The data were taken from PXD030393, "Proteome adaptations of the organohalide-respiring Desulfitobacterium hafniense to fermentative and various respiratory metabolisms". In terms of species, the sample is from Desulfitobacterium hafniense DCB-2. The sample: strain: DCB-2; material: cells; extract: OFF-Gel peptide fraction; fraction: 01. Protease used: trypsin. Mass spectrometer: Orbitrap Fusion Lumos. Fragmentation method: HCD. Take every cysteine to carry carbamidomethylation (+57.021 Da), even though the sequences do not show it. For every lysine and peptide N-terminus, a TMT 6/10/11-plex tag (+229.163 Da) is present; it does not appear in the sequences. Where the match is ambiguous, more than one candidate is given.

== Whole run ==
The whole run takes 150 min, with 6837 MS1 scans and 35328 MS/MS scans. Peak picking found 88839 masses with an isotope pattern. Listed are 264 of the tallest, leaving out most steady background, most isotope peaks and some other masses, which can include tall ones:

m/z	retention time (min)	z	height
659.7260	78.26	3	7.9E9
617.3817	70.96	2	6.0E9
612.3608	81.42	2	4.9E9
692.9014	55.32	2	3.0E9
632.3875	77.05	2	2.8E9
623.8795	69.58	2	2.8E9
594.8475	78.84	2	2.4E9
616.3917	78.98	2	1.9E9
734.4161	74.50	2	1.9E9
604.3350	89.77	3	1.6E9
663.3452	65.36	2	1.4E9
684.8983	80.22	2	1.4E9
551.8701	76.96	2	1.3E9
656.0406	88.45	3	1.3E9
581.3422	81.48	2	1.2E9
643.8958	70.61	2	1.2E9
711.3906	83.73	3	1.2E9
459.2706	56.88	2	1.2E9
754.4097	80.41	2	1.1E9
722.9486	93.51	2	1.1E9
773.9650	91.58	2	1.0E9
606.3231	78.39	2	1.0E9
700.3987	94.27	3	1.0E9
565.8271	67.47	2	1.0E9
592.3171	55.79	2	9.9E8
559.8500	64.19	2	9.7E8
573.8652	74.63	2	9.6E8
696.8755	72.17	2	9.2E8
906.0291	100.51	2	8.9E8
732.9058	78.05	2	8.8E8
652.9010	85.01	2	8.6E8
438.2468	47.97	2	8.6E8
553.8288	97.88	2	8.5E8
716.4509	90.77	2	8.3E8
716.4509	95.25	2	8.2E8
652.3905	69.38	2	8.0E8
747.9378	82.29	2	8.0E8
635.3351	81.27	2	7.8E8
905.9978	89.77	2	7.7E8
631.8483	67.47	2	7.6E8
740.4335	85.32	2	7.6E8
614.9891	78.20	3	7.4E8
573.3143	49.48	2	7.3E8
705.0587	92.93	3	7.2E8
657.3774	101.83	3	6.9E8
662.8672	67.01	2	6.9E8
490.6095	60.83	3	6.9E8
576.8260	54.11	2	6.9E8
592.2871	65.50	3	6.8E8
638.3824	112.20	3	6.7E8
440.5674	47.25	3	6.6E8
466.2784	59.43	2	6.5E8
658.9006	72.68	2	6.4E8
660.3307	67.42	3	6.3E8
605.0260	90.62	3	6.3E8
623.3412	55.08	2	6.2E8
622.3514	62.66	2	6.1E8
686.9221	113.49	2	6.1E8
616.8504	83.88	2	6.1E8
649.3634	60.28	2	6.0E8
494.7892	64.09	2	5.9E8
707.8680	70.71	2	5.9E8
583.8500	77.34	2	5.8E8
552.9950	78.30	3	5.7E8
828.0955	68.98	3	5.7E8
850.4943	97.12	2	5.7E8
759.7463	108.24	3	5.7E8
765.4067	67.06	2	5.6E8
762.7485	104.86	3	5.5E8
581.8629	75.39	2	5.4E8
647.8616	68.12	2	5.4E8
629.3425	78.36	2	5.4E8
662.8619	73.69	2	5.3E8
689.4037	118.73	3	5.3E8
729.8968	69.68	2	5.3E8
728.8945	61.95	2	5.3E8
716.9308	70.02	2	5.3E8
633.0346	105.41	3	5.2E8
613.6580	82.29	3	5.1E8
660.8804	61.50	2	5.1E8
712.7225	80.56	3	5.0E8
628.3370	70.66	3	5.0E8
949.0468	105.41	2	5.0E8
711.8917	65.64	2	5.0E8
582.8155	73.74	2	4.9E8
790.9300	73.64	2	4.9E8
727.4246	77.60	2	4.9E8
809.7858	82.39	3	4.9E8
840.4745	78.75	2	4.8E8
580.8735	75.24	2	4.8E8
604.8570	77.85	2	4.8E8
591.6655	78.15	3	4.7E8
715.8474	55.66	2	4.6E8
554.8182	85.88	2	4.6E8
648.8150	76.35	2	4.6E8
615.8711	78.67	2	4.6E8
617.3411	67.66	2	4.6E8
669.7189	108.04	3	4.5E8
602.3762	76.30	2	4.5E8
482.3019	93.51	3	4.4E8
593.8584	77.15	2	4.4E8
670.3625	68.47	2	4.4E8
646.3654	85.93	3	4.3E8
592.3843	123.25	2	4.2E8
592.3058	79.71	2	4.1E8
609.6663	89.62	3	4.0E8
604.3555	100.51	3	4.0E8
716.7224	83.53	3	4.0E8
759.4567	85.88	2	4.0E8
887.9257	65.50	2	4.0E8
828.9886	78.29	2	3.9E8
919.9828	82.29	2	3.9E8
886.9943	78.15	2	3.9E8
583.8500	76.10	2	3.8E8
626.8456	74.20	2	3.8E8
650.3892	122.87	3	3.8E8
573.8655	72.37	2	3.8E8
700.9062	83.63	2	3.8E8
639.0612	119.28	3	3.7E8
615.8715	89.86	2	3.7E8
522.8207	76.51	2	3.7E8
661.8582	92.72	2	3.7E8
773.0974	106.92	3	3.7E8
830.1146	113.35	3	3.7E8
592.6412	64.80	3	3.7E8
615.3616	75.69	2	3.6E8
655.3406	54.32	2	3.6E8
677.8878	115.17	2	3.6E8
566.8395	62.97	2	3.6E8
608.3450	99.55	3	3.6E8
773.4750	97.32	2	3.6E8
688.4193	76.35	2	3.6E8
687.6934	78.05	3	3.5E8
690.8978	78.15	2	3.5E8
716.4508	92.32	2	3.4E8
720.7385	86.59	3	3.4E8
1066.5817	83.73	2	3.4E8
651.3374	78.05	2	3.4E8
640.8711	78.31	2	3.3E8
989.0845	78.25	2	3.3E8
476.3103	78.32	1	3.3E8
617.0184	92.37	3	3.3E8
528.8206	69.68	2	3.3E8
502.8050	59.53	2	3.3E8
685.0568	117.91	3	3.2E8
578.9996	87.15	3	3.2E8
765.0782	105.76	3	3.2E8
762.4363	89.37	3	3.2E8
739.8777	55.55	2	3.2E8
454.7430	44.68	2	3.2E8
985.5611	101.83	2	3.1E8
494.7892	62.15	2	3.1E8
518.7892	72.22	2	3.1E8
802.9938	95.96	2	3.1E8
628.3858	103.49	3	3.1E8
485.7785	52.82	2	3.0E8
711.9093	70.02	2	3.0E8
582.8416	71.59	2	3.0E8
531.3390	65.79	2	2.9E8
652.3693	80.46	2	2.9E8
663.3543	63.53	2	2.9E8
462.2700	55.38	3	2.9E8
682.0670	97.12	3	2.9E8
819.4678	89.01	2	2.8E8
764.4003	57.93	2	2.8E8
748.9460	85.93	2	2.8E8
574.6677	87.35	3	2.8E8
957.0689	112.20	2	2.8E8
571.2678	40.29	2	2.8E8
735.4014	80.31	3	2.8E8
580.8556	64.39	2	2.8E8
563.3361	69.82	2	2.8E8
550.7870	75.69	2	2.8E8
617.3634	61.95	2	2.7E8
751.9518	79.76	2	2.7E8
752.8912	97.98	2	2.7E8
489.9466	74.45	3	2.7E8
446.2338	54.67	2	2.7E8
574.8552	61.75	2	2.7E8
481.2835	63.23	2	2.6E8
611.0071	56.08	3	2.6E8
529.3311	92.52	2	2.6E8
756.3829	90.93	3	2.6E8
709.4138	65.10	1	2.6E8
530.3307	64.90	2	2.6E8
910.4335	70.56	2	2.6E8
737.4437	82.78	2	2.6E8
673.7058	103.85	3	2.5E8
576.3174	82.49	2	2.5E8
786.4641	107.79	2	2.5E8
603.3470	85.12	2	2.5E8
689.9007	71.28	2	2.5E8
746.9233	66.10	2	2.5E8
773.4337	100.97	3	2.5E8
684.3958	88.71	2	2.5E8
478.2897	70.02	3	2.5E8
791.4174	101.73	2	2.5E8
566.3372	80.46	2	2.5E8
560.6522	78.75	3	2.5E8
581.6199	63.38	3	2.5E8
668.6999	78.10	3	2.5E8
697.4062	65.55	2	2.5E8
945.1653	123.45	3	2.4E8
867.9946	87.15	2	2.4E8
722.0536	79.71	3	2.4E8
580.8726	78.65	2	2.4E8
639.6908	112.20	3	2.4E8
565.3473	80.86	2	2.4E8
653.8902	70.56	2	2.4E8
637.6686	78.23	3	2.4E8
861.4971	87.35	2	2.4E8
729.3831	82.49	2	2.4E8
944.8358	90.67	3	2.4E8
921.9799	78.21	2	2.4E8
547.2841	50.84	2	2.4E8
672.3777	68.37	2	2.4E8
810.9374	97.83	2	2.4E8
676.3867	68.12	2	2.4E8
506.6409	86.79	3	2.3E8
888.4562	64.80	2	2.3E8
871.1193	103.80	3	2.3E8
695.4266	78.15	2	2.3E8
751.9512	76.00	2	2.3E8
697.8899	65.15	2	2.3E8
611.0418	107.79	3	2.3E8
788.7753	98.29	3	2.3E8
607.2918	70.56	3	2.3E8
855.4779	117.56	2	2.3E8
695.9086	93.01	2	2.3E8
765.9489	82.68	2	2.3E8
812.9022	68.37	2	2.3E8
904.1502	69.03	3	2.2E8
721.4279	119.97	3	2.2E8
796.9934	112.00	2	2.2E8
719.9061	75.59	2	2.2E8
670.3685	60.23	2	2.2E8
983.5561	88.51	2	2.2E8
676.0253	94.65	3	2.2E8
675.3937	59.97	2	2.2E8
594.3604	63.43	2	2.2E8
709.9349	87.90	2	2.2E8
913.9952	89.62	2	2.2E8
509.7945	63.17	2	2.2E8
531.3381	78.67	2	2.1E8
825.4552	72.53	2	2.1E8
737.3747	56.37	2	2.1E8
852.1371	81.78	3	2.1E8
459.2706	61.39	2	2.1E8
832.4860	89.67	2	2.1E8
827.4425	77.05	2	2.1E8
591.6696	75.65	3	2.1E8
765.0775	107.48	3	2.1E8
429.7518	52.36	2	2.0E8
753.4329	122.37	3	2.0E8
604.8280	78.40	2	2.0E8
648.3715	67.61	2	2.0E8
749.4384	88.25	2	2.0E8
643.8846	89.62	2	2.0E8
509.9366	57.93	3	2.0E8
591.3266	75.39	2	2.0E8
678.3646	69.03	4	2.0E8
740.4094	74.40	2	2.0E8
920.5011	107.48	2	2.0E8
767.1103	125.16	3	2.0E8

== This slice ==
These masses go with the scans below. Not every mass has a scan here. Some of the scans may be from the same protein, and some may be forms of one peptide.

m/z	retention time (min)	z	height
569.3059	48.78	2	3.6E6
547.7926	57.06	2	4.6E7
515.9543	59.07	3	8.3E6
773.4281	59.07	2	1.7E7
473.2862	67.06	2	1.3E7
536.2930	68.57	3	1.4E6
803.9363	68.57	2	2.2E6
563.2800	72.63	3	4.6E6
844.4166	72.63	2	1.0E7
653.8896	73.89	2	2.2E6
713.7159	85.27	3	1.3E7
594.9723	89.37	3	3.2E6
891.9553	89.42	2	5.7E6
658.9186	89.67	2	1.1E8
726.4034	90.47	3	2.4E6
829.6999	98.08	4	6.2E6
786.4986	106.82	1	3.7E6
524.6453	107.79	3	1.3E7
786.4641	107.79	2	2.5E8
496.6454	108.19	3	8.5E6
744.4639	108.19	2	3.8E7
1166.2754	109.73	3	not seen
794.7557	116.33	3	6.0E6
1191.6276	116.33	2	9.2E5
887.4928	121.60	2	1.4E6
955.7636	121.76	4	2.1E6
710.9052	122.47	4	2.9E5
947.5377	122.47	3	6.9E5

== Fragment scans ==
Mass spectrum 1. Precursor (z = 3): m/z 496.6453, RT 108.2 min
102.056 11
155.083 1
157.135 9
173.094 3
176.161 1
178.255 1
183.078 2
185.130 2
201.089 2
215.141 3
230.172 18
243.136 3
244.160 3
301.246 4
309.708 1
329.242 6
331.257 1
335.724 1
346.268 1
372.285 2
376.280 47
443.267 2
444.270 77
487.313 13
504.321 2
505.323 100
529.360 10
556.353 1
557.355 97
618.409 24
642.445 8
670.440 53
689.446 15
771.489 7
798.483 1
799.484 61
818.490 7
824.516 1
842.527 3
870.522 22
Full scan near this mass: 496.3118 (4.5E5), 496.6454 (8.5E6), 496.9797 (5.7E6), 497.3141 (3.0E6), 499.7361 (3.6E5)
Annotation: 376.280 (y1), 505.323 (y2), 618.409 (y3), 309.708 (y3++), 689.446 (y4), 818.490 (y5), 329.242 (b1), 444.270 (b2), 557.355 (b3), 670.440 (b4), 799.484 (b5), 870.522 (b6), 487.313 (y2-H2O), 244.160 (y2-H2O++), 301.246 (a1), 529.360 (a3), 642.445 (a4), 771.489 (a5), 842.527 (a6), 157.135 (int AI-CO), 173.094 (int EA-CO), 183.078 (int EA-H2O), 185.130 (int AI), 201.089 (int EA), 215.141 (int IE-CO), 243.136 (int IE), 102.056 (immonium E), 230.172 (tag ion)
Best candidate: VDLIEAIEK
Match probability: 0.99
From: Sugar-phosphate isomerase, RpiB/LacA/LacB family (Dhaf_4828, B8FZ71)

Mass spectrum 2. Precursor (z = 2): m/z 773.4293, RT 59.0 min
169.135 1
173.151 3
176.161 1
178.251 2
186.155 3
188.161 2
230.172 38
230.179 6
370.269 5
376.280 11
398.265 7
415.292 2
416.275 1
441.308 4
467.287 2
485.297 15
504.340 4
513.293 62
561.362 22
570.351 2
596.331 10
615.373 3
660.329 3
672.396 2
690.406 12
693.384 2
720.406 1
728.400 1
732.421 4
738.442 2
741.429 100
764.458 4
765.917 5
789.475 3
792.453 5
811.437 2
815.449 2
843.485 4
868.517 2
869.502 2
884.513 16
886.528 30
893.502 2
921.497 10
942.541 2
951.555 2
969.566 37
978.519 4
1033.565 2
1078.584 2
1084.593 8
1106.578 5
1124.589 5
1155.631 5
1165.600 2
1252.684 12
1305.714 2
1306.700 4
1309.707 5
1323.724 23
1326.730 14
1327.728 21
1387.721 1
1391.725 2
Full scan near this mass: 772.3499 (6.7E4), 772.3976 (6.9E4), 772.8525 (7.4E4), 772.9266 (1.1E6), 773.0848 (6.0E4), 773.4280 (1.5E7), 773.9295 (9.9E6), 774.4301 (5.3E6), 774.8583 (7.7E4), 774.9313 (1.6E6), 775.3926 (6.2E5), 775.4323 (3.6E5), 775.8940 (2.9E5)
Annotation: 376.280 (y1), 504.340 (y2), 561.362 (y3), 690.406 (y4), 789.475 (y5), 886.528 (y6), 1033.565 (y7), 398.265 (b2), 513.293 (b3), 660.329 (b4), 672.396 (y4-H2O), 868.517 (y6-H2O), 869.502 (y6-NH3), 969.566 (y7-CH4SO), 1084.593 (y8-CH4SO), 1155.631 (y9-CH4SO), 596.331 (b4-CH4SO), 693.384 (b5-CH4SO), 792.453 (b6-CH4SO), 921.497 (b7-CH4SO), 978.519 (b8-CH4SO), 1106.578 (b9-CH4SO), 370.269 (a2), 485.297 (a3), 741.429 (precursor-CH4SO++), 230.172 (tag ion)
Best candidate: PADM(ox)PVEGQK
Match probability: 0.99
From: ABC transporter substrate-binding protein (Dhaf_2828, B8FXD3)

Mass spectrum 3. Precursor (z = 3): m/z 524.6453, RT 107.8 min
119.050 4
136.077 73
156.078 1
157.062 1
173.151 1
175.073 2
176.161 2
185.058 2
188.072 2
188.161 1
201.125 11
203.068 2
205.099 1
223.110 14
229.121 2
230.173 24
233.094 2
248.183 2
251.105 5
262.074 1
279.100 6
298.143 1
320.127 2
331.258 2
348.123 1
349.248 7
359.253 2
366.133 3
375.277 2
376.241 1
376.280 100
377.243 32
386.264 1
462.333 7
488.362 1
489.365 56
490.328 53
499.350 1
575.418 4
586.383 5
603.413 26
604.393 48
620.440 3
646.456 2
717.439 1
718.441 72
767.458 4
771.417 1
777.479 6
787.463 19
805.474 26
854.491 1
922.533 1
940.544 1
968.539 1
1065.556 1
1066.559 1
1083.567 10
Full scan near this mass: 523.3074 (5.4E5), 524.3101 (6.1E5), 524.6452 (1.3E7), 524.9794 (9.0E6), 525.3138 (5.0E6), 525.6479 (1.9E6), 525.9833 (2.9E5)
Annotation: 376.280 (y1), 489.365 (y2), 604.393 (y3), 767.458 (y4), 854.491 (y5), 377.243 (b1), 490.328 (b2), 603.413 (b3), 718.441 (b4), 805.474 (b5), 968.539 (b6), 1083.567 (b7), 359.253 (y1-NH3), 586.383 (y3-H2O), 787.463 (b5-H2O), 1065.556 (b7-H2O), 349.248 (a1), 462.333 (a2), 575.418 (a3), 777.479 (a5), 940.544 (a6), 175.073 (int DS-CO), 185.058 (int DS-H2O), 201.125 (int LD-CO), 203.068 (int DS), 223.110 (int SY-CO), 229.121 (int LD), 233.094 (int SY-H2O), 251.105 (int SY), 279.100 (int YD), 348.123 (int DSY-H2O), 366.133 (int DSY), 136.077 (immonium Y), 230.173 (tag ion), 1066.559 (b7-H2O iso1)
Best candidate: FLLDSYDIK
Match probability: 0.99
From: Ni/Fe-hydrogenase, b-type cytochrome subunit (Dhaf_2741, B8FWF5)

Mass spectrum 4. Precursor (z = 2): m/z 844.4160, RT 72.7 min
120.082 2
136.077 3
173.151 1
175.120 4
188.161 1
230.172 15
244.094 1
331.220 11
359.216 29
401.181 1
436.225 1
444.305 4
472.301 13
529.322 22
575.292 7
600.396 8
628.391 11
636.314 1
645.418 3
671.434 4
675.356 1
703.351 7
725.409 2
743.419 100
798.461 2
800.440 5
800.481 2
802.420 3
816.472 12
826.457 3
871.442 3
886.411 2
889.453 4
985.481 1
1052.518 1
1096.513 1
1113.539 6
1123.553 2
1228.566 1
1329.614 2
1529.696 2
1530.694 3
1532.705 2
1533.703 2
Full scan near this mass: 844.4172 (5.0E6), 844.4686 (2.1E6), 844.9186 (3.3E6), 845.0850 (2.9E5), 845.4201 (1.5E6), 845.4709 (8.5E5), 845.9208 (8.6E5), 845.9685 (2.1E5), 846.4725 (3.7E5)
Annotation: 175.120 (y1), 636.314 (y5), 886.411 (y7), 985.481 (y8), 1113.539 (y9), 1228.566 (y10), 1329.614 (y11), 359.216 (b1), 575.292 (b3), 703.351 (b4), 802.420 (b5), 889.453 (b6), 1052.518 (b7), 1123.553 (b8), 401.181 (y3-NH3), 1096.513 (y9-NH3), 871.442 (b6-H2O), 331.220 (a1), 675.356 (a4), 120.082 (immonium F), 136.077 (immonium Y), 230.172 (tag ion)
Best candidate: ETDQVSYAFNER
Match probability: 0.99
From: pyridoxal kinase (Dhaf_2653, B8FW67)

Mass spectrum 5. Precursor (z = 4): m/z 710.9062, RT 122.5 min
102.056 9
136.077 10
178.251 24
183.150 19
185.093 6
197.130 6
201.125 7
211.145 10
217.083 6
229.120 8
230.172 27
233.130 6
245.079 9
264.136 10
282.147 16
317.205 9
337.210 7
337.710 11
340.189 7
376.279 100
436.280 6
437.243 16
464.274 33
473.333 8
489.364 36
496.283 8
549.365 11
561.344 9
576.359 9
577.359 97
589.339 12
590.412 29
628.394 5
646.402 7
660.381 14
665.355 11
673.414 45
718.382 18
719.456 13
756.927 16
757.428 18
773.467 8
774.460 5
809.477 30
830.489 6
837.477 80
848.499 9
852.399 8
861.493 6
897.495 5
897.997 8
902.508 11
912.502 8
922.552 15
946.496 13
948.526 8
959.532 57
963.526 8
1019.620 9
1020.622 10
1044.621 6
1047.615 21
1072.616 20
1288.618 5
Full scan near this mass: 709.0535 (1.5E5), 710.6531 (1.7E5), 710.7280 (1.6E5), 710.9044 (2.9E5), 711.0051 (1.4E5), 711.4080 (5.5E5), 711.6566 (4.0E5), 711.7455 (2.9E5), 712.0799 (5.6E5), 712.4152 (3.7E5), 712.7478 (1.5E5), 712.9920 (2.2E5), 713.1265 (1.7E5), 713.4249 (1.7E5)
Annotation: 376.279 (y1), 489.364 (y2), 590.412 (y3), 719.456 (y4), 848.499 (y5), 963.526 (y6), 756.927 (y11++), 897.495 (y14++), 317.205 (b1), 464.274 (b2), 577.359 (b3), 837.477 (b5), 1047.615 (b7), 830.489 (y5-H2O), 946.496 (y6-NH3), 436.280 (a2), 549.365 (a3), 809.477 (a5), 1019.620 (a7), 183.150 (int LP-CO), 185.093 (int PS), 201.125 (int LD-CO), 211.145 (int LP), 217.083 (int DE-CO), 229.120 (int LD), 245.079 (int DE), 264.136 (int PPS-H2O), 282.147 (int PPS), 340.189 (int PIE), 437.243 (int PPIE), 589.339 (int PLPPSP), 665.355 (int PPIELD), 102.056 (immonium E), 136.077 (immonium Y), 230.172 (tag ion), 757.428 (y11++ iso1), 897.997 (y14++ iso1), 1020.622 (a7 iso1)
Best candidate: SFLPYPLPPSPPIELDEETIK
Match probability: 0.99
From: Filamentation induced by cAMP protein Fic (Dhaf_4488, B8FWJ1)

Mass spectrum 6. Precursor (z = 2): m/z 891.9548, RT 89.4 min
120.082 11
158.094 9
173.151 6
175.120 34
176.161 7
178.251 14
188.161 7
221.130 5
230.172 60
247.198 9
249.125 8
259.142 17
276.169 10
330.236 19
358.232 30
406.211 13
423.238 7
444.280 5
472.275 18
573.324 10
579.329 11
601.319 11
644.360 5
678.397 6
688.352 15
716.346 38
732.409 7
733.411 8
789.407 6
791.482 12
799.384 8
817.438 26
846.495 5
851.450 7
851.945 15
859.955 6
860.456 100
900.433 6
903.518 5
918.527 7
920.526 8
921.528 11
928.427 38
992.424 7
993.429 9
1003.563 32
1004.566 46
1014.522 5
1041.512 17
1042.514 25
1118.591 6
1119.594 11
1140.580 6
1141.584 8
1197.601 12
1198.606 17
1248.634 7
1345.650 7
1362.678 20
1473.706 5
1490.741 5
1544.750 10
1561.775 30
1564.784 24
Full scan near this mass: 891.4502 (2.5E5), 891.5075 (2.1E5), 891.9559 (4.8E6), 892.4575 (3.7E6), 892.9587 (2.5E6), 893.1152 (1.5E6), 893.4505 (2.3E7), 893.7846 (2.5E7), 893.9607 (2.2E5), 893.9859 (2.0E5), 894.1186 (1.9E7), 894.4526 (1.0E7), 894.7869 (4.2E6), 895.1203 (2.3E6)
Annotation: 175.120 (y1), 276.169 (y2), 423.238 (y3), 579.329 (y5), 678.397 (y6), 791.482 (y7), 920.526 (y8), 358.232 (b1), 472.275 (b2), 601.319 (b3), 716.346 (b4), 992.424 (b6), 158.094 (y1-NH3), 259.142 (y2-NH3), 406.211 (y3-NH3), 1003.563 (y9-CH4SO), 1118.591 (y10-CH4SO), 799.384 (b5-CH4SO), 928.427 (b6-CH4SO), 1041.512 (b7-CH4SO), 1140.580 (b8-CH4SO), 1197.601 (b9-CH4SO), 330.236 (a1), 444.280 (a2), 573.324 (a3), 688.352 (a4), 859.955 (precursor-CH4SO++), 120.082 (immonium F), 230.172 (tag ion), 993.429 (b6 iso1), 1141.584 (b8-CH4SO iso1), 1198.606 (b9-CH4SO iso1)
Best candidate: QNEDM(ox)ELVGVFTR
Match probability: 0.99
From: Meso-diaminopimelate D-dehydrogenase (Dhaf_0187, B8FZH2)

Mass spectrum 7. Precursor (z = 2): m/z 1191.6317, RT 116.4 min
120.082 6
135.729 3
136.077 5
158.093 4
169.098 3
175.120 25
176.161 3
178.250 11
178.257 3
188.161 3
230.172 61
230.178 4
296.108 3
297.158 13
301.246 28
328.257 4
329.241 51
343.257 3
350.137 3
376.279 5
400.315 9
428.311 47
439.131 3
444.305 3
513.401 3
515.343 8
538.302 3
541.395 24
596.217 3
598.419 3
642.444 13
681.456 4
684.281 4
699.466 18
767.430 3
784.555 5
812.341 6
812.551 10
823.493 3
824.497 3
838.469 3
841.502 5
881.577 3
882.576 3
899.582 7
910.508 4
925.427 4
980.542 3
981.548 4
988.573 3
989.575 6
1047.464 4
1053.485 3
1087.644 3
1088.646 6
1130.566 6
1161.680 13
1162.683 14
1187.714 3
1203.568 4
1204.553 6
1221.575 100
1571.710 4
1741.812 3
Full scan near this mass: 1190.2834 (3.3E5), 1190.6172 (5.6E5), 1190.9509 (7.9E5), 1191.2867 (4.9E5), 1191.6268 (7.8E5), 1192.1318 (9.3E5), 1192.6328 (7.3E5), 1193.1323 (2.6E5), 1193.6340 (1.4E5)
Annotation: 175.120 (y1), 684.281 (y5), 812.341 (y7), 925.427 (y8), 1053.485 (y9), 1221.575 (y11), 329.241 (b1), 428.311 (b2), 541.395 (b3), 642.444 (b4), 699.466 (b5), 812.551 (b6), 899.582 (b7), 1161.680 (b9), 158.093 (y1-NH3), 596.217 (y4-NH3), 1203.568 (y11-H2O), 1204.553 (y11-NH3), 681.456 (b5-H2O), 881.577 (b7-H2O), 301.246 (a1), 400.315 (a2), 513.401 (a3), 784.555 (a6), 169.098 (int PA), 297.158 (int PAQ), 350.137 (int SFD), 439.131 (int CYD), 538.302 (int PAQLGA), 120.082 (immonium F), 136.077 (immonium Y), 230.172 (tag ion), 882.576 (b7-H2O iso1), 1162.683 (b9 iso1)
Best candidate: VVLTGISFDPAQLGAACYDR
Match probability: 0.99
From: pyridoxal kinase (Dhaf_2653, B8FW67)

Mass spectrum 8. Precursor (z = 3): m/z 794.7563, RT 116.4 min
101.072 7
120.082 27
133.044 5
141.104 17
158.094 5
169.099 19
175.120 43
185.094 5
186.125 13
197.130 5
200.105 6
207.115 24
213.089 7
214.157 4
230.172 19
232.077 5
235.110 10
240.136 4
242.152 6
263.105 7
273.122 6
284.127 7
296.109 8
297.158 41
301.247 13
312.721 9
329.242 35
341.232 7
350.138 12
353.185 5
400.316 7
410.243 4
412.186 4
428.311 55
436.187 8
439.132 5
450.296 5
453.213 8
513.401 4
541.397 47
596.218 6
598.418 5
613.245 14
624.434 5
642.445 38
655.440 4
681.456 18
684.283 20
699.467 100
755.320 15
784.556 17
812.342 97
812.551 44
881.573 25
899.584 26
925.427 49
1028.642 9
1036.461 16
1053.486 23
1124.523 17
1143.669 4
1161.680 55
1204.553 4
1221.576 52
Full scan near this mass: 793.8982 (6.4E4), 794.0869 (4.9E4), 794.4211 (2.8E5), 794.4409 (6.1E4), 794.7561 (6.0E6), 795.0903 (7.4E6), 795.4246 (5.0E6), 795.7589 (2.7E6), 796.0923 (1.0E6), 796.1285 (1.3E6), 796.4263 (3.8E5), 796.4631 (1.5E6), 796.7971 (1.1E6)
Same neutral mass as scan 7, in a different charge state and at about the same time. The peaks in common include that scan's b7, b9, y1, y5, y7, y8, y9 and y11.
Annotation: 175.120 (y1), 453.213 (y3), 613.245 (y4), 684.283 (y5), 755.320 (y6), 812.342 (y7), 925.427 (y8), 1053.486 (y9), 1124.523 (y10), 1221.576 (y11), 329.242 (b1), 428.311 (b2), 541.397 (b3), 642.445 (b4), 699.467 (b5), 812.551 (b6), 899.584 (b7), 1161.680 (b9), 158.094 (y1-NH3), 273.122 (y2-NH3), 436.187 (y3-NH3), 596.218 (y4-NH3), 1036.461 (y9-NH3), 1204.553 (y11-NH3), 624.434 (b4-H2O), 681.456 (b5-H2O), 881.573 (b7-H2O), 1028.642 (b8-H2O), 1143.669 (b9-H2O), 301.247 (a1), 400.316 (a2), 513.401 (a3), 784.556 (a6), 141.104 (int PA-CO), 169.099 (int PA), 185.094 (int DP-CO), 200.105 (int AQ), 207.115 (int SF-CO), 213.089 (int DP), 214.157 (int QL-CO), 232.077 (int AC), 235.110 (int SF), 242.152 (int QL), 263.105 (int FD), 284.127 (int DPA), 297.158 (int PAQ), 350.138 (int SFD), 410.243 (int PAQL), 412.186 (int DPAQ), 439.132 (int CYD), 101.072 (immonium Q), 120.082 (immonium F), 133.044 (immonium C(cam)), 230.172 (tag ion)
Best candidate: VVLTGISFDPAQLGAACYDR
Match probability: 0.99
From: pyridoxal kinase (Dhaf_2653, B8FW67)

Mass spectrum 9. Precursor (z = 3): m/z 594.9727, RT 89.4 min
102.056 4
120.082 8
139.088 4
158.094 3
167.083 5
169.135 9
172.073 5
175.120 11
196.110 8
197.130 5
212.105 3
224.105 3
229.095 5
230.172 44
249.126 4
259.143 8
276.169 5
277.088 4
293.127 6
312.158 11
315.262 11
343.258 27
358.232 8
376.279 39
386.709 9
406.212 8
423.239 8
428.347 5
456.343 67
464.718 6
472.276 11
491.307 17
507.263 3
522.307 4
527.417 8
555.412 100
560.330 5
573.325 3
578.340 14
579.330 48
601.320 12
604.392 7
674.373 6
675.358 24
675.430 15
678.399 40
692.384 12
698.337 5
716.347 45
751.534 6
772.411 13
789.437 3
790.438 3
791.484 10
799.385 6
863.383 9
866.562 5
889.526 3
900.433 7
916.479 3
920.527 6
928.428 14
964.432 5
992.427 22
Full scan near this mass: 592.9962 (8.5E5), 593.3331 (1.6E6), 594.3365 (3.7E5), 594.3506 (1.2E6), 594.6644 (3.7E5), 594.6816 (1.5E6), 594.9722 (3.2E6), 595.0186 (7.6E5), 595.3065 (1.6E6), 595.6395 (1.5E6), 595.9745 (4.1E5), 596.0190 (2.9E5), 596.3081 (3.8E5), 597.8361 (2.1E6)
Same neutral mass as scan 6, in a different charge state and at about the same time. The peaks in common include scan 6's b6, y1, y2, y3, y5, y6, y7 and y8.
Annotation: 175.120 (y1), 276.169 (y2), 423.239 (y3), 522.307 (y4), 579.330 (y5), 678.399 (y6), 791.484 (y7), 920.527 (y8), 358.232 (b1), 472.276 (b2), 601.320 (b3), 716.347 (b4), 863.383 (b5), 992.427 (b6), 158.094 (y1-NH3), 259.143 (y2-NH3), 406.212 (y3-NH3), 698.337 (b4-H2O), 799.385 (b5-CH4SO), 928.428 (b6-CH4SO), 573.325 (a3), 964.432 (a6), 102.056 (immonium E), 120.082 (immonium F), 230.172 (tag ion)
Best candidate: QNEDM(ox)ELVGVFTR
Match probability: 0.99
From: Meso-diaminopimelate D-dehydrogenase (Dhaf_0187, B8FZH2)

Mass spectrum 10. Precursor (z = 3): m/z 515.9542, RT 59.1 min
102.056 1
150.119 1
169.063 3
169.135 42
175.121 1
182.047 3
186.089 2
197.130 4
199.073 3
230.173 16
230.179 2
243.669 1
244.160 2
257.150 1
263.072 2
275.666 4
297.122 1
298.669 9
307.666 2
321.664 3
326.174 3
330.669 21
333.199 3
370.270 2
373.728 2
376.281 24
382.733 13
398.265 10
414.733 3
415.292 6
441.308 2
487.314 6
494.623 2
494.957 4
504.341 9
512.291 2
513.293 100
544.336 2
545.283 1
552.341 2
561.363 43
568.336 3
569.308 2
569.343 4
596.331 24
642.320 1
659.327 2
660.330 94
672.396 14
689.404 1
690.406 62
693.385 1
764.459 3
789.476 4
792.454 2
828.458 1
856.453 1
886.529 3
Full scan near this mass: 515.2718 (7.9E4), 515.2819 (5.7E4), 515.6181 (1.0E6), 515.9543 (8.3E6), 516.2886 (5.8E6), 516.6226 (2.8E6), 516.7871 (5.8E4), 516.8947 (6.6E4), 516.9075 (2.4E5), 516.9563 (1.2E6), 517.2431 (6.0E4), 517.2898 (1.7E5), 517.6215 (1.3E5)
Same neutral mass as scan 2, in a different charge state and at about the same time. Recurring here: that scan's b3, b4, y1, y2, y3, y4, y5 and y6.
Annotation: 376.281 (y1), 504.341 (y2), 561.363 (y3), 690.406 (y4), 789.476 (y5), 886.529 (y6), 398.265 (b2), 513.293 (b3), 660.330 (b4), 856.453 (b6), 487.314 (y2-NH3), 244.160 (y2-NH3++), 544.336 (y3-NH3), 672.396 (y4-H2O), 596.331 (b4-CH4SO), 642.320 (b4-H2O), 693.385 (b5-CH4SO), 792.454 (b6-CH4SO), 370.270 (a2), 828.458 (a6), 494.623 (precursor-CH4SO+++), 169.135 (int PV-CO), 186.089 (int GQ), 197.130 (int PV), 263.072 (int DM(ox)), 326.174 (int PVE), 102.056 (immonium E), 230.173 (tag ion), 494.957 (precursor-CH4SO+++ iso1)
Best candidate: PADM(ox)PVEGQK
Match probability: 0.99
From: ABC transporter substrate-binding protein (Dhaf_2828, B8FXD3)

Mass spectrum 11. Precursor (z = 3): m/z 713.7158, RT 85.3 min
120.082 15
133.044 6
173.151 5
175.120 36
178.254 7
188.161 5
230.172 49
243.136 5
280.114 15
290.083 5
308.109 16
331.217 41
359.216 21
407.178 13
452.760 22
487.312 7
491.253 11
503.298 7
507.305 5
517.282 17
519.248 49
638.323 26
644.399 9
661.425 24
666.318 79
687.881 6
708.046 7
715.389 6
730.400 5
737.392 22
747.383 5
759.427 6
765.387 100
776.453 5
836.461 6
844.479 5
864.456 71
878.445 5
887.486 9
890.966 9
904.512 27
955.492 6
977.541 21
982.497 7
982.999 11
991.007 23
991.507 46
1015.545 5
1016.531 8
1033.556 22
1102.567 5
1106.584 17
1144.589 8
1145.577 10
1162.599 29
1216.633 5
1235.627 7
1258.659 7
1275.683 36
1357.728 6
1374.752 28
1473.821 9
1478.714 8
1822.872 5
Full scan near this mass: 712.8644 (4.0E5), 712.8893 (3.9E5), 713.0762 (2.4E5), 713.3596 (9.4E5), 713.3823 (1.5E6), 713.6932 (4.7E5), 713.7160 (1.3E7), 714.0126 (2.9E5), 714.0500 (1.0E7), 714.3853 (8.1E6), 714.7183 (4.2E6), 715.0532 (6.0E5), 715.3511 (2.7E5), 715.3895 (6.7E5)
Annotation: 175.120 (y1), 661.425 (y3), 331.217 (y3++), 776.453 (y4), 904.512 (y6), 452.760 (y6++), 1033.556 (y7), 517.282 (y7++), 1162.599 (y8), 1275.683 (y9), 1374.752 (y10), 687.881 (y10++), 1473.821 (y11), 890.966 (y13++), 359.216 (b1), 519.248 (b2), 666.318 (b3), 765.387 (b4), 864.456 (b5), 977.541 (b6), 1106.584 (b7), 1235.627 (b8), 1478.714 (b11), 644.399 (y3-NH3), 759.427 (y4-NH3), 887.486 (y6-NH3), 1015.545 (y7-H2O), 1016.531 (y7-NH3), 1144.589 (y8-H2O), 1145.577 (y8-NH3), 1258.659 (y9-NH3), 1357.728 (y10-NH3), 747.383 (b4-H2O), 491.253 (a2), 638.323 (a3), 737.392 (a4), 836.461 (a5), 708.046 (precursor-NH3+++), 243.136 (int LE), 280.114 (int CF-CO), 308.109 (int CF), 407.178 (int CFV), 487.312 (int KE), 120.082 (immonium F), 133.044 (immonium C(cam)), 230.172 (tag ion)
Best candidate: ECFVVLEEGADKER
Match probability: 0.99
From: Meso-diaminopimelate D-dehydrogenase (Dhaf_0187, B8FZH2)

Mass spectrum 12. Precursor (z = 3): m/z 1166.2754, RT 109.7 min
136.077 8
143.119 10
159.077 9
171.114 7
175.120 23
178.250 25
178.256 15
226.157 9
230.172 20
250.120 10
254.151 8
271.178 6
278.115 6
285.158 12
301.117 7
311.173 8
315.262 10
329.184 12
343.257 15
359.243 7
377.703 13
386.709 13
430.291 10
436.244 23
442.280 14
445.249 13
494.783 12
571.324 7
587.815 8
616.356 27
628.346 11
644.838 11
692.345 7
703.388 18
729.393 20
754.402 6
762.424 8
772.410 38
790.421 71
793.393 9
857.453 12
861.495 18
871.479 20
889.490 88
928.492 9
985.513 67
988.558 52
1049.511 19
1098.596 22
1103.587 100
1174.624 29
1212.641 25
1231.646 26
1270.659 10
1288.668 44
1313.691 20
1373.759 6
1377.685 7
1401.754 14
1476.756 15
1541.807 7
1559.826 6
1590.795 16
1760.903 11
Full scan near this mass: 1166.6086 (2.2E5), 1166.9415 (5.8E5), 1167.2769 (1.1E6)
Annotation: 175.120 (y1), 359.243 (y3), 692.345 (y6), 793.393 (y7), 1049.511 (y10), 1377.685 (y13), 343.257 (b1), 430.291 (b2), 616.356 (b4), 703.388 (b5), 790.421 (b6), 889.490 (b7), 988.558 (b8), 1103.587 (b9), 1174.624 (b10), 1231.646 (b11), 1288.668 (b12), 1401.754 (b13), 1559.826 (b15), 271.178 (y2-NH3), 442.280 (y4-CH4SO), 571.324 (y5-CH4SO), 628.346 (y6-CH4SO), 729.393 (y7-CH4SO), 857.453 (y8-CH4SO), 928.492 (y9-CH4SO), 985.513 (y10-CH4SO), 1098.596 (y11-CH4SO), 1212.641 (y12-CH4SO), 1313.691 (y13-CH4SO), 1476.756 (y14-CH4SO), 1590.795 (y15-CH4SO), 1760.903 (y17-CH4SO), 772.410 (b6-H2O), 871.479 (b7-H2O), 1270.659 (b12-H2O), 1541.807 (b15-H2O), 315.262 (a1), 762.424 (a6), 861.495 (a7), 1373.759 (a13), 143.119 (int GL-CO), 159.077 (int GT), 171.114 (int GL), 250.120 (int NY-CO), 278.115 (int NY), 285.158 (int GIN), 301.117 (int DAGG), 311.173 (int TNL-H2O), 329.184 (int TNL), 136.077 (immonium Y), 230.172 (tag ion)
Best candidate: ISGESSVVDAGGLGTIGINYTNLGAQTGEM(ox)ALR
Match probability: 0.99
From: ABC transporter substrate-binding protein (Dhaf_2828, B8FXD3)

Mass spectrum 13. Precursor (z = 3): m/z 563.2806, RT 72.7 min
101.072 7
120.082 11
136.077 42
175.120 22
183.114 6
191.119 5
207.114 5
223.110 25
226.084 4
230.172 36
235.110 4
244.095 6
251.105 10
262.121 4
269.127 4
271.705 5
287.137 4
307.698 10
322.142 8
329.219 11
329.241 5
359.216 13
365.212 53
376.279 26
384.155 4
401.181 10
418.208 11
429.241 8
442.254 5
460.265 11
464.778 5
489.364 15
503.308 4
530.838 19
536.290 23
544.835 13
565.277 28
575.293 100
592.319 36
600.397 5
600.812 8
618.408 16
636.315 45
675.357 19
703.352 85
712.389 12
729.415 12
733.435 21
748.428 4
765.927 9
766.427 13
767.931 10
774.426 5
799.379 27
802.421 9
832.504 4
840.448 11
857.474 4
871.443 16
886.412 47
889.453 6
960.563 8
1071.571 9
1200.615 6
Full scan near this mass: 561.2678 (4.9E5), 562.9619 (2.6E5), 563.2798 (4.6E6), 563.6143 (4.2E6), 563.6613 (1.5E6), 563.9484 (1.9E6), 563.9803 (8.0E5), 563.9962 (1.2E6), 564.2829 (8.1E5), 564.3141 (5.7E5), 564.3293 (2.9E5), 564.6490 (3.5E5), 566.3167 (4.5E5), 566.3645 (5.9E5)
The same neutral mass as scan 4, at another charge and at about the same time. Recurring here: scan 4's b1, b3, b4, b5, b6, y1, y5 and y7.
Annotation: 175.120 (y1), 418.208 (y3), 565.277 (y4), 636.315 (y5), 799.379 (y6), 886.412 (y7), 359.216 (b1), 460.265 (b2), 575.293 (b3), 703.352 (b4), 802.421 (b5), 889.453 (b6), 287.137 (y2-NH3), 401.181 (y3-NH3), 442.254 (b2-H2O), 871.443 (b6-H2O), 675.357 (a4), 774.426 (a5), 207.114 (int YA-CO), 223.110 (int SY-CO), 235.110 (int YA), 244.095 (int DQ), 251.105 (int SY), 262.121 (int FN), 322.142 (int SYA), 101.072 (immonium Q), 120.082 (immonium F), 136.077 (immonium Y), 230.172 (tag ion)
Best candidate: ETDQVSYAFNER
Match probability: 0.99
From: pyridoxal kinase (Dhaf_2653, B8FW67)

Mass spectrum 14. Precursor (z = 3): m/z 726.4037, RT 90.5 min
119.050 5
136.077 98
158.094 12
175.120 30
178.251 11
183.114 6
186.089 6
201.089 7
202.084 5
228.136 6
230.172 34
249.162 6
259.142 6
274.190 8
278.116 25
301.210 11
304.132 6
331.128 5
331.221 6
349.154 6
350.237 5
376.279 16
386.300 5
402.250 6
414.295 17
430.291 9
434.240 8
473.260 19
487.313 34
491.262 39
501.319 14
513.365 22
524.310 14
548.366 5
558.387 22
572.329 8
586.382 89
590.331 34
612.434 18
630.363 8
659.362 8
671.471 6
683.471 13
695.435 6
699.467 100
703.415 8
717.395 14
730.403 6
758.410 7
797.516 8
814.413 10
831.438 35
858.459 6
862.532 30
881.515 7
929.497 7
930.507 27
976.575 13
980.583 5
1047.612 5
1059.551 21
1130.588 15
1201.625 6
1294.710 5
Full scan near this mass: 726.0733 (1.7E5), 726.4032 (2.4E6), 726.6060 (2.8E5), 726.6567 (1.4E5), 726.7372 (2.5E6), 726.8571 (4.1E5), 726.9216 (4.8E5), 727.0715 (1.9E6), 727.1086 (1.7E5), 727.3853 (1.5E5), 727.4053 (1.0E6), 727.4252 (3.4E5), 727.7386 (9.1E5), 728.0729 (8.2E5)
Annotation: 175.120 (y1), 274.190 (y2), 402.250 (y3), 501.319 (y4), 630.363 (y5), 717.395 (y6), 831.438 (y7), 930.507 (y8), 1059.551 (y9), 1130.588 (y10), 1201.625 (y11), 331.221 (b1), 430.291 (b2), 487.313 (b3), 586.382 (b4), 699.467 (b5), 862.532 (b6), 976.575 (b7), 1047.612 (b8), 158.094 (y1-NH3), 814.413 (y7-NH3), 558.387 (a4), 671.471 (a5), 186.089 (int NA), 201.089 (int AE), 202.084 (int NS), 228.136 (int VQ), 278.116 (int YN), 331.128 (int NSE), 349.154 (int YNA), 136.077 (immonium Y), 230.172 (tag ion)
Best candidate: TVGVIYNAAEVNSEVQVR
Match probability: 0.99
From: ABC transporter substrate-binding protein (Dhaf_2828, B8FXD3)

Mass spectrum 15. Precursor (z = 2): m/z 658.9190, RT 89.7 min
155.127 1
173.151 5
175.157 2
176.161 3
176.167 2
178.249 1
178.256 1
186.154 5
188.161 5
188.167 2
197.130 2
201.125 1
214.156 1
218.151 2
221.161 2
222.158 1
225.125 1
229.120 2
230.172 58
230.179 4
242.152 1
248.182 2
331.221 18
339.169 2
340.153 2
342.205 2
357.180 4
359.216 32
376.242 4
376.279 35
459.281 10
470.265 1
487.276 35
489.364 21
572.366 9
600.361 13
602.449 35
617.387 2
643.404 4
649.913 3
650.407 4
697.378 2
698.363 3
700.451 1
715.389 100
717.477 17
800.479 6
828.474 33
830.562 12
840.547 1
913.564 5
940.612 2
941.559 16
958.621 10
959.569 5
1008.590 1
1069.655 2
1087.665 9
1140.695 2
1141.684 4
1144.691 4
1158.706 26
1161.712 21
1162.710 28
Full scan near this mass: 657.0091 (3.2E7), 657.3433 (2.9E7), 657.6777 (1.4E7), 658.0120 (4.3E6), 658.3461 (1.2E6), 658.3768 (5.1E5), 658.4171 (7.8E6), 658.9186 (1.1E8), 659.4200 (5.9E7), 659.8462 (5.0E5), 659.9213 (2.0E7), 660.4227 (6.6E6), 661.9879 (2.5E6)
Annotation: 376.279 (y1), 489.364 (y2), 602.449 (y3), 717.477 (y4), 830.562 (y5), 958.621 (y6), 359.216 (b1), 487.276 (b2), 600.361 (b3), 715.389 (b4), 828.474 (b5), 941.559 (b6), 700.451 (y4-NH3), 940.612 (y6-H2O), 697.378 (b4-H2O), 698.363 (b4-NH3), 331.221 (a1), 459.281 (a2), 572.366 (a3), 800.479 (a5), 913.564 (a6), 649.913 (precursor-H2O++), 650.407 (precursor-NH3++), 201.125 (int LD-CO), 214.156 (int QL-CO), 229.120 (int LD), 242.152 (int QL), 342.205 (int LDL), 357.180 (int QLD), 470.265 (int QLDL), 230.172 (tag ion)
Best candidate: EQLDLLK
Match probability: 0.99
From: ABC transporter substrate-binding protein (Dhaf_2828, B8FXD3)

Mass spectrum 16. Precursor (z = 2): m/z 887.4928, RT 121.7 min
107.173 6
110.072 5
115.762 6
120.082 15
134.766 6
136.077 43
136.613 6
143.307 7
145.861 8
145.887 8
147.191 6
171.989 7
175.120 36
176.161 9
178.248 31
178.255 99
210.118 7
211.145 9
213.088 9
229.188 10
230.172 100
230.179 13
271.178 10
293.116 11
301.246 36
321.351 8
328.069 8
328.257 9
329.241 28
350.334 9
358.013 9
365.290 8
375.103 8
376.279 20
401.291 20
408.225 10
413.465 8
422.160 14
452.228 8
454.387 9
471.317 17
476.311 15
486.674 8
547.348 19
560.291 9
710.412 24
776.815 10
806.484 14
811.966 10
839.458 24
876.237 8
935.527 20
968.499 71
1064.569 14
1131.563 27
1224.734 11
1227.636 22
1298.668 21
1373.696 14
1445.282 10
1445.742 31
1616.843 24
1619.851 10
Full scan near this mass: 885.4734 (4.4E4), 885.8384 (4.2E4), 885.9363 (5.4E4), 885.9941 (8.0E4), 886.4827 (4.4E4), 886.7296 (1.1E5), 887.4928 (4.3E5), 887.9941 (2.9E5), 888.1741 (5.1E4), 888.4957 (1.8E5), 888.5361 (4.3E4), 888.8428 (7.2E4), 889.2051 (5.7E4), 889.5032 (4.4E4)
Annotation: 175.120 (y1), 401.291 (y3), 806.484 (y6), 935.527 (y7), 1064.569 (y8), 1227.636 (y9), 1298.668 (y10), 1445.742 (y11), 329.241 (b1), 476.311 (b2), 547.348 (b3), 710.412 (b4), 839.458 (b5), 968.499 (b6), 1131.563 (b7), 1373.696 (b9), 271.178 (y2-NH3), 301.246 (a1), 293.116 (int YE), 422.160 (int YEE), 120.082 (immonium F), 136.077 (immonium Y), 230.172 (tag ion)
Best candidate: VFAYEEYLEILR
Match probability: 0.99
From: Filamentation induced by cAMP protein Fic (Dhaf_4488, B8FWJ1)

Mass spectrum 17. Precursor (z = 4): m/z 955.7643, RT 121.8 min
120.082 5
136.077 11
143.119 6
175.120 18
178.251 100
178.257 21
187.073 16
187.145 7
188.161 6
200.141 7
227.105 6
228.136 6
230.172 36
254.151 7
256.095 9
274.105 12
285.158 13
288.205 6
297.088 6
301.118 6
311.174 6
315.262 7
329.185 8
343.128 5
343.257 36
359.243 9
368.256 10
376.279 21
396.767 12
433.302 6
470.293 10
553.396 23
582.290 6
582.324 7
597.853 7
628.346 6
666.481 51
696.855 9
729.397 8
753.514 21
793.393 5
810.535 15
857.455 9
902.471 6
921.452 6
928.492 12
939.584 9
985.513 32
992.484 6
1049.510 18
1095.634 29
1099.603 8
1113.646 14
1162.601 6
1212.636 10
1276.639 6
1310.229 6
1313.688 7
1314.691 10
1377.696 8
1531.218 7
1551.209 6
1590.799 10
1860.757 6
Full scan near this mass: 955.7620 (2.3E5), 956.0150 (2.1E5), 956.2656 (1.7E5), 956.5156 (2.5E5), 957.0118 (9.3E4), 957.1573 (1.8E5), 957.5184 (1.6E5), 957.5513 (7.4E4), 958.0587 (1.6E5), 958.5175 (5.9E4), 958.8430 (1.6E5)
Against scan 12, the neutral mass is about 323.22 Da heavier. Recurring here: that scan's b1, y1, y3, y7, y10 and y13. Moved by the same mass: scan 12's b2 to 753.514 (b5 here), b4 to 939.584 (b7 here), b6 to 1113.646 (b9 here).
Annotation: 175.120 (y1), 288.205 (y2), 359.243 (y3), 793.393 (y7), 921.452 (y8), 992.484 (y9), 1049.510 (y10), 1162.601 (y11), 1276.639 (y12), 1377.696 (y13), 343.257 (b1), 553.396 (b3), 666.481 (b4), 753.514 (b5), 810.535 (b6), 939.584 (b7), 1113.646 (b9), 628.346 (y6-CH4SO), 729.397 (y7-CH4SO), 857.455 (y8-CH4SO), 928.492 (y9-CH4SO), 985.513 (y10-CH4SO), 1212.636 (y12-CH4SO), 1313.688 (y13-CH4SO), 1590.799 (y15-CH4SO), 1095.634 (b9-H2O), 315.262 (a1), 228.136 (int GGL), 256.095 (int SGE-H2O), 274.105 (int SGE), 285.158 (int GIN), 301.118 (int DAGG), 311.174 (int TNL-H2O), 329.185 (int TNL), 136.077 (immonium Y), 230.172 (tag ion), 1314.691 (y13-CH4SO iso1)
Best candidate: IPLISGESSVVDAGGLGTIGINYTNLGAQTGEM(ox)ALR
Match probability: 0.90
From: ABC transporter substrate-binding protein (Dhaf_2828, B8FXD3)

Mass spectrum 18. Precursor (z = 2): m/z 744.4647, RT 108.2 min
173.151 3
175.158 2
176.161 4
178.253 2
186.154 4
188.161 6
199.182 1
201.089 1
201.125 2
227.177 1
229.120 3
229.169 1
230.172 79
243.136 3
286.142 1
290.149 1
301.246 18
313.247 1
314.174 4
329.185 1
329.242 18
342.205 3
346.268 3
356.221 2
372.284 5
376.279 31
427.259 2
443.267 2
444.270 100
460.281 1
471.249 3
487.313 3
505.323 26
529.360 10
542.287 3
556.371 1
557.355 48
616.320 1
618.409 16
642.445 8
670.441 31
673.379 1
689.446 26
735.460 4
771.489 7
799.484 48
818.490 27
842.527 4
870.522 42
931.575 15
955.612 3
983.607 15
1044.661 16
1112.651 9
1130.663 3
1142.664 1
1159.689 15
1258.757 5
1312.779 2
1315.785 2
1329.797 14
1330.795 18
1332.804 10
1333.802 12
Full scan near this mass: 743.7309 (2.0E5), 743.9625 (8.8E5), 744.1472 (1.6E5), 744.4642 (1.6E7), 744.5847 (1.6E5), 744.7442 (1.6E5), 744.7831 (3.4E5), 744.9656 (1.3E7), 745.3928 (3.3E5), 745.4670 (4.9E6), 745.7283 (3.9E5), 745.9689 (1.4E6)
The same neutral mass as scan 1, in a different charge state and at about the same time. The peaks in common include scan 1's b4, b5, b6, y1, y2, y3, y4 and y5.
Annotation: 376.279 (y1), 505.323 (y2), 618.409 (y3), 689.446 (y4), 818.490 (y5), 931.575 (y6), 1044.661 (y7), 1159.689 (y8), 329.242 (b1), 444.270 (b2), 557.355 (b3), 670.441 (b4), 799.484 (b5), 870.522 (b6), 983.607 (b7), 1112.651 (b8), 487.313 (y2-H2O), 1142.664 (y8-NH3), 301.246 (a1), 529.360 (a3), 642.445 (a4), 771.489 (a5), 842.527 (a6), 955.612 (a7), 735.460 (precursor-H2O++), 199.182 (int LI-CO), 201.089 (int EA), 201.125 (int DL-CO), 227.177 (int LI), 229.120 (int DL), 243.136 (int IE), 314.174 (int IEA), 342.205 (int DLI), 356.221 (int LIE), 427.259 (int LIEA), 471.249 (int DLIE), 230.172 (tag ion)
Best candidate: VDLIEAIEK
Match probability: 0.99
From: Sugar-phosphate isomerase, RpiB/LacA/LacB family (Dhaf_4828, B8FZ71)

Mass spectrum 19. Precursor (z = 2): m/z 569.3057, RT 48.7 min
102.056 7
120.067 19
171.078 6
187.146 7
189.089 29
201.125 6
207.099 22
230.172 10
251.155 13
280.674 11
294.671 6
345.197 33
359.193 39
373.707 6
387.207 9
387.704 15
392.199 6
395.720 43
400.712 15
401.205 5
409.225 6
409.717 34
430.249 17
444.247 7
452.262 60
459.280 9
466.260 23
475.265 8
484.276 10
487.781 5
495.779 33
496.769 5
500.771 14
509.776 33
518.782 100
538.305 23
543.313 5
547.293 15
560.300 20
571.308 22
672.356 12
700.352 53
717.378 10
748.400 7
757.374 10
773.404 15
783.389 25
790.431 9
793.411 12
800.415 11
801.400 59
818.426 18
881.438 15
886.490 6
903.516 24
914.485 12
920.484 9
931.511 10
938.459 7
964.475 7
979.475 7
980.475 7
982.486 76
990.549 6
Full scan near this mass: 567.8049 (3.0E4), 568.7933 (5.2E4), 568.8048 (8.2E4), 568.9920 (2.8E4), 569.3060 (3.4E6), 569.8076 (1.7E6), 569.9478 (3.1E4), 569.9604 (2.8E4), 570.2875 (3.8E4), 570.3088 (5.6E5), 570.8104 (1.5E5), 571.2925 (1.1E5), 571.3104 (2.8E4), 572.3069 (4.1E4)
Annotation: 120.067 (y1), 207.099 (y2), 793.411 (y7), 345.197 (b1), 717.378 (b4), 359.193 (b4++), 818.426 (b5), 409.717 (b5++), 931.511 (b6), 466.260 (b6++), 509.776 (b7++), 102.056 (y1-H2O), 189.089 (y2-H2O), 484.276 (b2-NH3), 571.308 (b3-NH3), 700.352 (b4-NH3), 800.415 (b5-H2O), 801.400 (b5-NH3), 400.712 (b5-H2O++), 401.205 (b5-NH3++), 914.485 (b6-NH3), 500.771 (b7-H2O++), 790.431 (a5), 903.516 (a6), 560.300 (precursor-H2O++), 201.125 (int LS), 230.172 (tag ion)
Best candidate: DRSETLST
Match probability: 0.99
From: Uncharacterized protein (Dhaf_0697, B8FVX5)

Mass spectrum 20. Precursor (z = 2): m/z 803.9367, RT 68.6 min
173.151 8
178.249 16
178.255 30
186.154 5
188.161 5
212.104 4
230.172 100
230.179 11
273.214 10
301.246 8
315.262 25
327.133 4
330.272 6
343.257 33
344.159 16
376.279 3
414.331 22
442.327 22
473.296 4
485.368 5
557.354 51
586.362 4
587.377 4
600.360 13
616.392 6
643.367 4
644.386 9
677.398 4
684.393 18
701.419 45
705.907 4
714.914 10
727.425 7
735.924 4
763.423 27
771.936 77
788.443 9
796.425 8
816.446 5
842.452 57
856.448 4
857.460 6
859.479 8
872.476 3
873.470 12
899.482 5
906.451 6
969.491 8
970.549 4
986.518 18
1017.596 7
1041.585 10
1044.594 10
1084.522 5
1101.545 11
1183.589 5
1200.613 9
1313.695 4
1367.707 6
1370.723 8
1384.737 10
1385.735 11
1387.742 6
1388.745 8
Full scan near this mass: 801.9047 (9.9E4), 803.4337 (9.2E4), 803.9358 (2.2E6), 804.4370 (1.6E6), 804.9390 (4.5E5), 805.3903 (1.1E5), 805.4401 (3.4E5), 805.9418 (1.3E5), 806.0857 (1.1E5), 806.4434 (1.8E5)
Annotation: 344.159 (y4), 701.419 (y5), 816.446 (y6), 343.257 (b1), 442.327 (b2), 557.354 (b3), 644.386 (b4), 906.451 (b6), 327.133 (y4-NH3), 684.393 (y5-NH3), 899.482 (y7-CH4SO), 986.518 (y8-CH4SO), 1101.545 (y9-CH4SO), 1200.613 (y10-CH4SO), 727.425 (b5-CH4SO), 842.452 (b6-CH4SO), 315.262 (a1), 414.331 (a2), 616.392 (a4), 771.936 (precursor-CH4SO++), 212.104 (int PGG), 230.172 (tag ion)
Best candidate: LVDSM(ox)DKPGGN
Match probability: 0.99
From: ABC transporter substrate-binding protein (Dhaf_2828, B8FXD3)

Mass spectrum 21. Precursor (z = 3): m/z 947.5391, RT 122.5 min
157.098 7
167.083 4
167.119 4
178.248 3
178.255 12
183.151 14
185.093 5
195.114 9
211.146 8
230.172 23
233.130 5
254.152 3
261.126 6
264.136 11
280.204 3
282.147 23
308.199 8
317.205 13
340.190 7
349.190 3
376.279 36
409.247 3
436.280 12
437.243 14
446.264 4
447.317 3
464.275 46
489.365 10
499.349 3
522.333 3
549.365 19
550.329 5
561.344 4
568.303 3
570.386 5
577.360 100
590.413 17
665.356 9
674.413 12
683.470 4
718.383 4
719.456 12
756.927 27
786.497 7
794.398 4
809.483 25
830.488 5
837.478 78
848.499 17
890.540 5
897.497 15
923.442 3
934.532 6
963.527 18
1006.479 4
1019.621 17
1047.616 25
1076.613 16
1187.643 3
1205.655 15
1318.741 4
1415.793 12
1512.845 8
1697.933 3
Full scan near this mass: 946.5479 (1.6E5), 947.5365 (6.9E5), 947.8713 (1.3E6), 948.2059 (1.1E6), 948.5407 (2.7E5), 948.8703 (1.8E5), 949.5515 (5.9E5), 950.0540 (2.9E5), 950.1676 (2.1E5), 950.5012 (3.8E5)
The same neutral mass as scan 5, in a different charge state and at about the same time. Shared peaks include scan 5's y1, y2, y3, y4, y5, y6, y11++ and y14++.
Annotation: 376.279 (y1), 489.365 (y2), 590.413 (y3), 719.456 (y4), 848.499 (y5), 963.527 (y6), 1076.613 (y7), 1205.655 (y8), 1318.741 (y9), 1415.793 (y10), 1512.845 (y11), 756.927 (y11++), 897.497 (y14++), 317.205 (b1), 464.275 (b2), 577.360 (b3), 674.413 (b4), 837.478 (b5), 934.532 (b6), 1047.616 (b7), 830.488 (y5-H2O), 1187.643 (y8-H2O), 446.264 (b2-H2O), 436.280 (a2), 549.365 (a3), 809.483 (a5), 1019.621 (a7), 157.098 (int PS-CO), 167.083 (int PS-H2O), 167.119 (int PP-CO), 183.151 (int LP-CO), 185.093 (int PS), 195.114 (int PP), 211.146 (int LP), 233.130 (int PY-CO), 261.126 (int PY), 264.136 (int PPS-H2O), 282.147 (int PPS), 308.199 (int PLP), 340.190 (int PIE), 437.243 (int PPIE), 550.329 (int PPIEL), 568.303 (int PIELD), 665.356 (int PPIELD), 230.172 (tag ion)
Best candidate: SFLPYPLPPSPPIELDEETIK
Match probability: 0.99
From: Filamentation induced by cAMP protein Fic (Dhaf_4488, B8FWJ1)

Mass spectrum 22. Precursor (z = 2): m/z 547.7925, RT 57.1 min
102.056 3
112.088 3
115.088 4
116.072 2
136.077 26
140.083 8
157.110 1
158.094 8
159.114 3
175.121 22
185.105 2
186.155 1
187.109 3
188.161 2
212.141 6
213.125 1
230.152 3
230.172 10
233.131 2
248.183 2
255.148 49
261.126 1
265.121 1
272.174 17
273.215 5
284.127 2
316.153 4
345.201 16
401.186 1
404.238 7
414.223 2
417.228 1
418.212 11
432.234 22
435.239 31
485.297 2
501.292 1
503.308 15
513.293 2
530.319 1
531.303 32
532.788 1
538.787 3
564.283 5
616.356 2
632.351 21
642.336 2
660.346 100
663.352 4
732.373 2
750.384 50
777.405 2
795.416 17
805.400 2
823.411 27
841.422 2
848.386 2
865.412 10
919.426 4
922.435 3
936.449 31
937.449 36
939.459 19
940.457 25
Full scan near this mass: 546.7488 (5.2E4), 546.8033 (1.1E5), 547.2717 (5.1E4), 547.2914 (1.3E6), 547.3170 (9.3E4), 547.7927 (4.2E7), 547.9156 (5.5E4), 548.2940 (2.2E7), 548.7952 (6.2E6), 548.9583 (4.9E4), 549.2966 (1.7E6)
Annotation: 175.121 (y1), 272.174 (y2), 435.239 (y3), 564.283 (y4), 663.352 (y5), 750.384 (y6), 345.201 (b1), 432.234 (b2), 531.303 (b3), 660.346 (b4), 823.411 (b5), 157.110 (y1-H2O), 158.094 (y1-NH3), 255.148 (y2-NH3), 417.228 (y3-H2O), 418.212 (y3-NH3), 732.373 (y6-H2O), 414.223 (b2-H2O), 513.293 (b3-H2O), 642.336 (b4-H2O), 805.400 (b5-H2O), 404.238 (a2), 503.308 (a3), 632.351 (a4), 795.416 (a5), 538.787 (precursor-H2O++), 159.114 (int SV-CO), 187.109 (int SV), 233.131 (int YP-CO), 261.126 (int YP), 316.153 (int SVE), 102.056 (immonium E), 112.088 (immonium R-NH3), 136.077 (immonium Y), 230.172 (tag ion)
Best candidate: DSVEYPR
Match probability: 0.99
From: Sugar-phosphate isomerase, RpiB/LacA/LacB family (Dhaf_4828, B8FZ71)

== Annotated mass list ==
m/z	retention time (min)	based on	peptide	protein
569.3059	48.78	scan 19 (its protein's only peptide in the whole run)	DRSETLST	Uncharacterized protein (B8FVX5) (rests on one peptide)
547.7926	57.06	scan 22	DSVEYPR	Sugar-phosphate isomerase, RpiB/LacA/LacB family (B8FZ71)
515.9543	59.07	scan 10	PADM(ox)PVEGQK	ABC transporter substrate-binding protein (B8FXD3)
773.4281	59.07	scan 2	PADM(ox)PVEGQK	ABC transporter substrate-binding protein (B8FXD3)
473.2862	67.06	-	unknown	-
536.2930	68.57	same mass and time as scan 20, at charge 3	LVDSM(ox)DKPGGN	ABC transporter substrate-binding protein (B8FXD3)
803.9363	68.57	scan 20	LVDSM(ox)DKPGGN	ABC transporter substrate-binding protein (B8FXD3)
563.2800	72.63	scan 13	ETDQVSYAFNER	pyridoxal kinase (B8FW67)
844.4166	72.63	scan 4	ETDQVSYAFNER	pyridoxal kinase (B8FW67)
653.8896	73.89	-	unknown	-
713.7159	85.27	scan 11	ECFVVLEEGADKER	Meso-diaminopimelate D-dehydrogenase (B8FZH2)
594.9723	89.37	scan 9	QNEDM(ox)ELVGVFTR	Meso-diaminopimelate D-dehydrogenase (B8FZH2)
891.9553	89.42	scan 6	QNEDM(ox)ELVGVFTR	Meso-diaminopimelate D-dehydrogenase (B8FZH2)
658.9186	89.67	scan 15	EQLDLLK	ABC transporter substrate-binding protein (B8FXD3)
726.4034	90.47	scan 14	TVGVIYNAAEVNSEVQVR	ABC transporter substrate-binding protein (B8FXD3)
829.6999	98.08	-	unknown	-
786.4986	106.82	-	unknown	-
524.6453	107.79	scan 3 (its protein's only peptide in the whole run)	FLLDSYDIK	Ni/Fe-hydrogenase, b-type cytochrome subunit (B8FWF5) (rests on one peptide)
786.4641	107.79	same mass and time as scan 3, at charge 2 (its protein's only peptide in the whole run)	FLLDSYDIK	Ni/Fe-hydrogenase, b-type cytochrome subunit (B8FWF5) (rests on one peptide)
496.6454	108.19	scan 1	VDLIEAIEK	Sugar-phosphate isomerase, RpiB/LacA/LacB family (B8FZ71)
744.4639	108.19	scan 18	VDLIEAIEK	Sugar-phosphate isomerase, RpiB/LacA/LacB family (B8FZ71)
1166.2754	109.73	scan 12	ISGESSVVDAGGLGTIGINYTNLGAQTGEM(ox)ALR	ABC transporter substrate-binding protein (B8FXD3)
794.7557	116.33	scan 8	VVLTGISFDPAQLGAACYDR	pyridoxal kinase (B8FW67)
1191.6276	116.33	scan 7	VVLTGISFDPAQLGAACYDR	pyridoxal kinase (B8FW67)
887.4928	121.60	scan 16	VFAYEEYLEILR	Filamentation induced by cAMP protein Fic (B8FWJ1)
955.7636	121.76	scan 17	IPLISGESSVVDAGGLGTIGINYTNLGAQTGEM(ox)ALR	ABC transporter substrate-binding protein (B8FXD3)
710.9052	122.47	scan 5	SFLPYPLPPSPPIELDEETIK	Filamentation induced by cAMP protein Fic (B8FWJ1)
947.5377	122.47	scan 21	SFLPYPLPPSPPIELDEETIK	Filamentation induced by cAMP protein Fic (B8FWJ1)

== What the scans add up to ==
- Scans 1, 18 and 22: 2 peptides of Sugar-phosphate isomerase, RpiB/LacA/LacB family (Dhaf_4828, B8FZ71). These scans cover residues 38-44 and 137-145 of its 149 residues.
- Scans 2, 10, 12, 14, 15, 17 and 20: 6 peptides of ABC transporter substrate-binding protein (Dhaf_2828, B8FXD3). These scans cover residues 146-156, 168-174, 182-199, 261-296 and 303-312 of its 341 residues.
- Scans 4, 7, 8 and 13: 2 peptides of pyridoxal kinase (Dhaf_2653, B8FW67). These scans cover residues 181-212 of its 284 residues.
- Scans 5, 16 and 21: 2 peptides of Filamentation induced by cAMP protein Fic (Dhaf_4488, B8FWJ1). These scans cover residues 20-40 and 366-377 of its 380 residues.
- Scans 6, 9 and 11: 2 peptides of Meso-diaminopimelate D-dehydrogenase (Dhaf_0187, B8FZH2). These scans cover residues 24-36 and 201-214 of its 329 residues.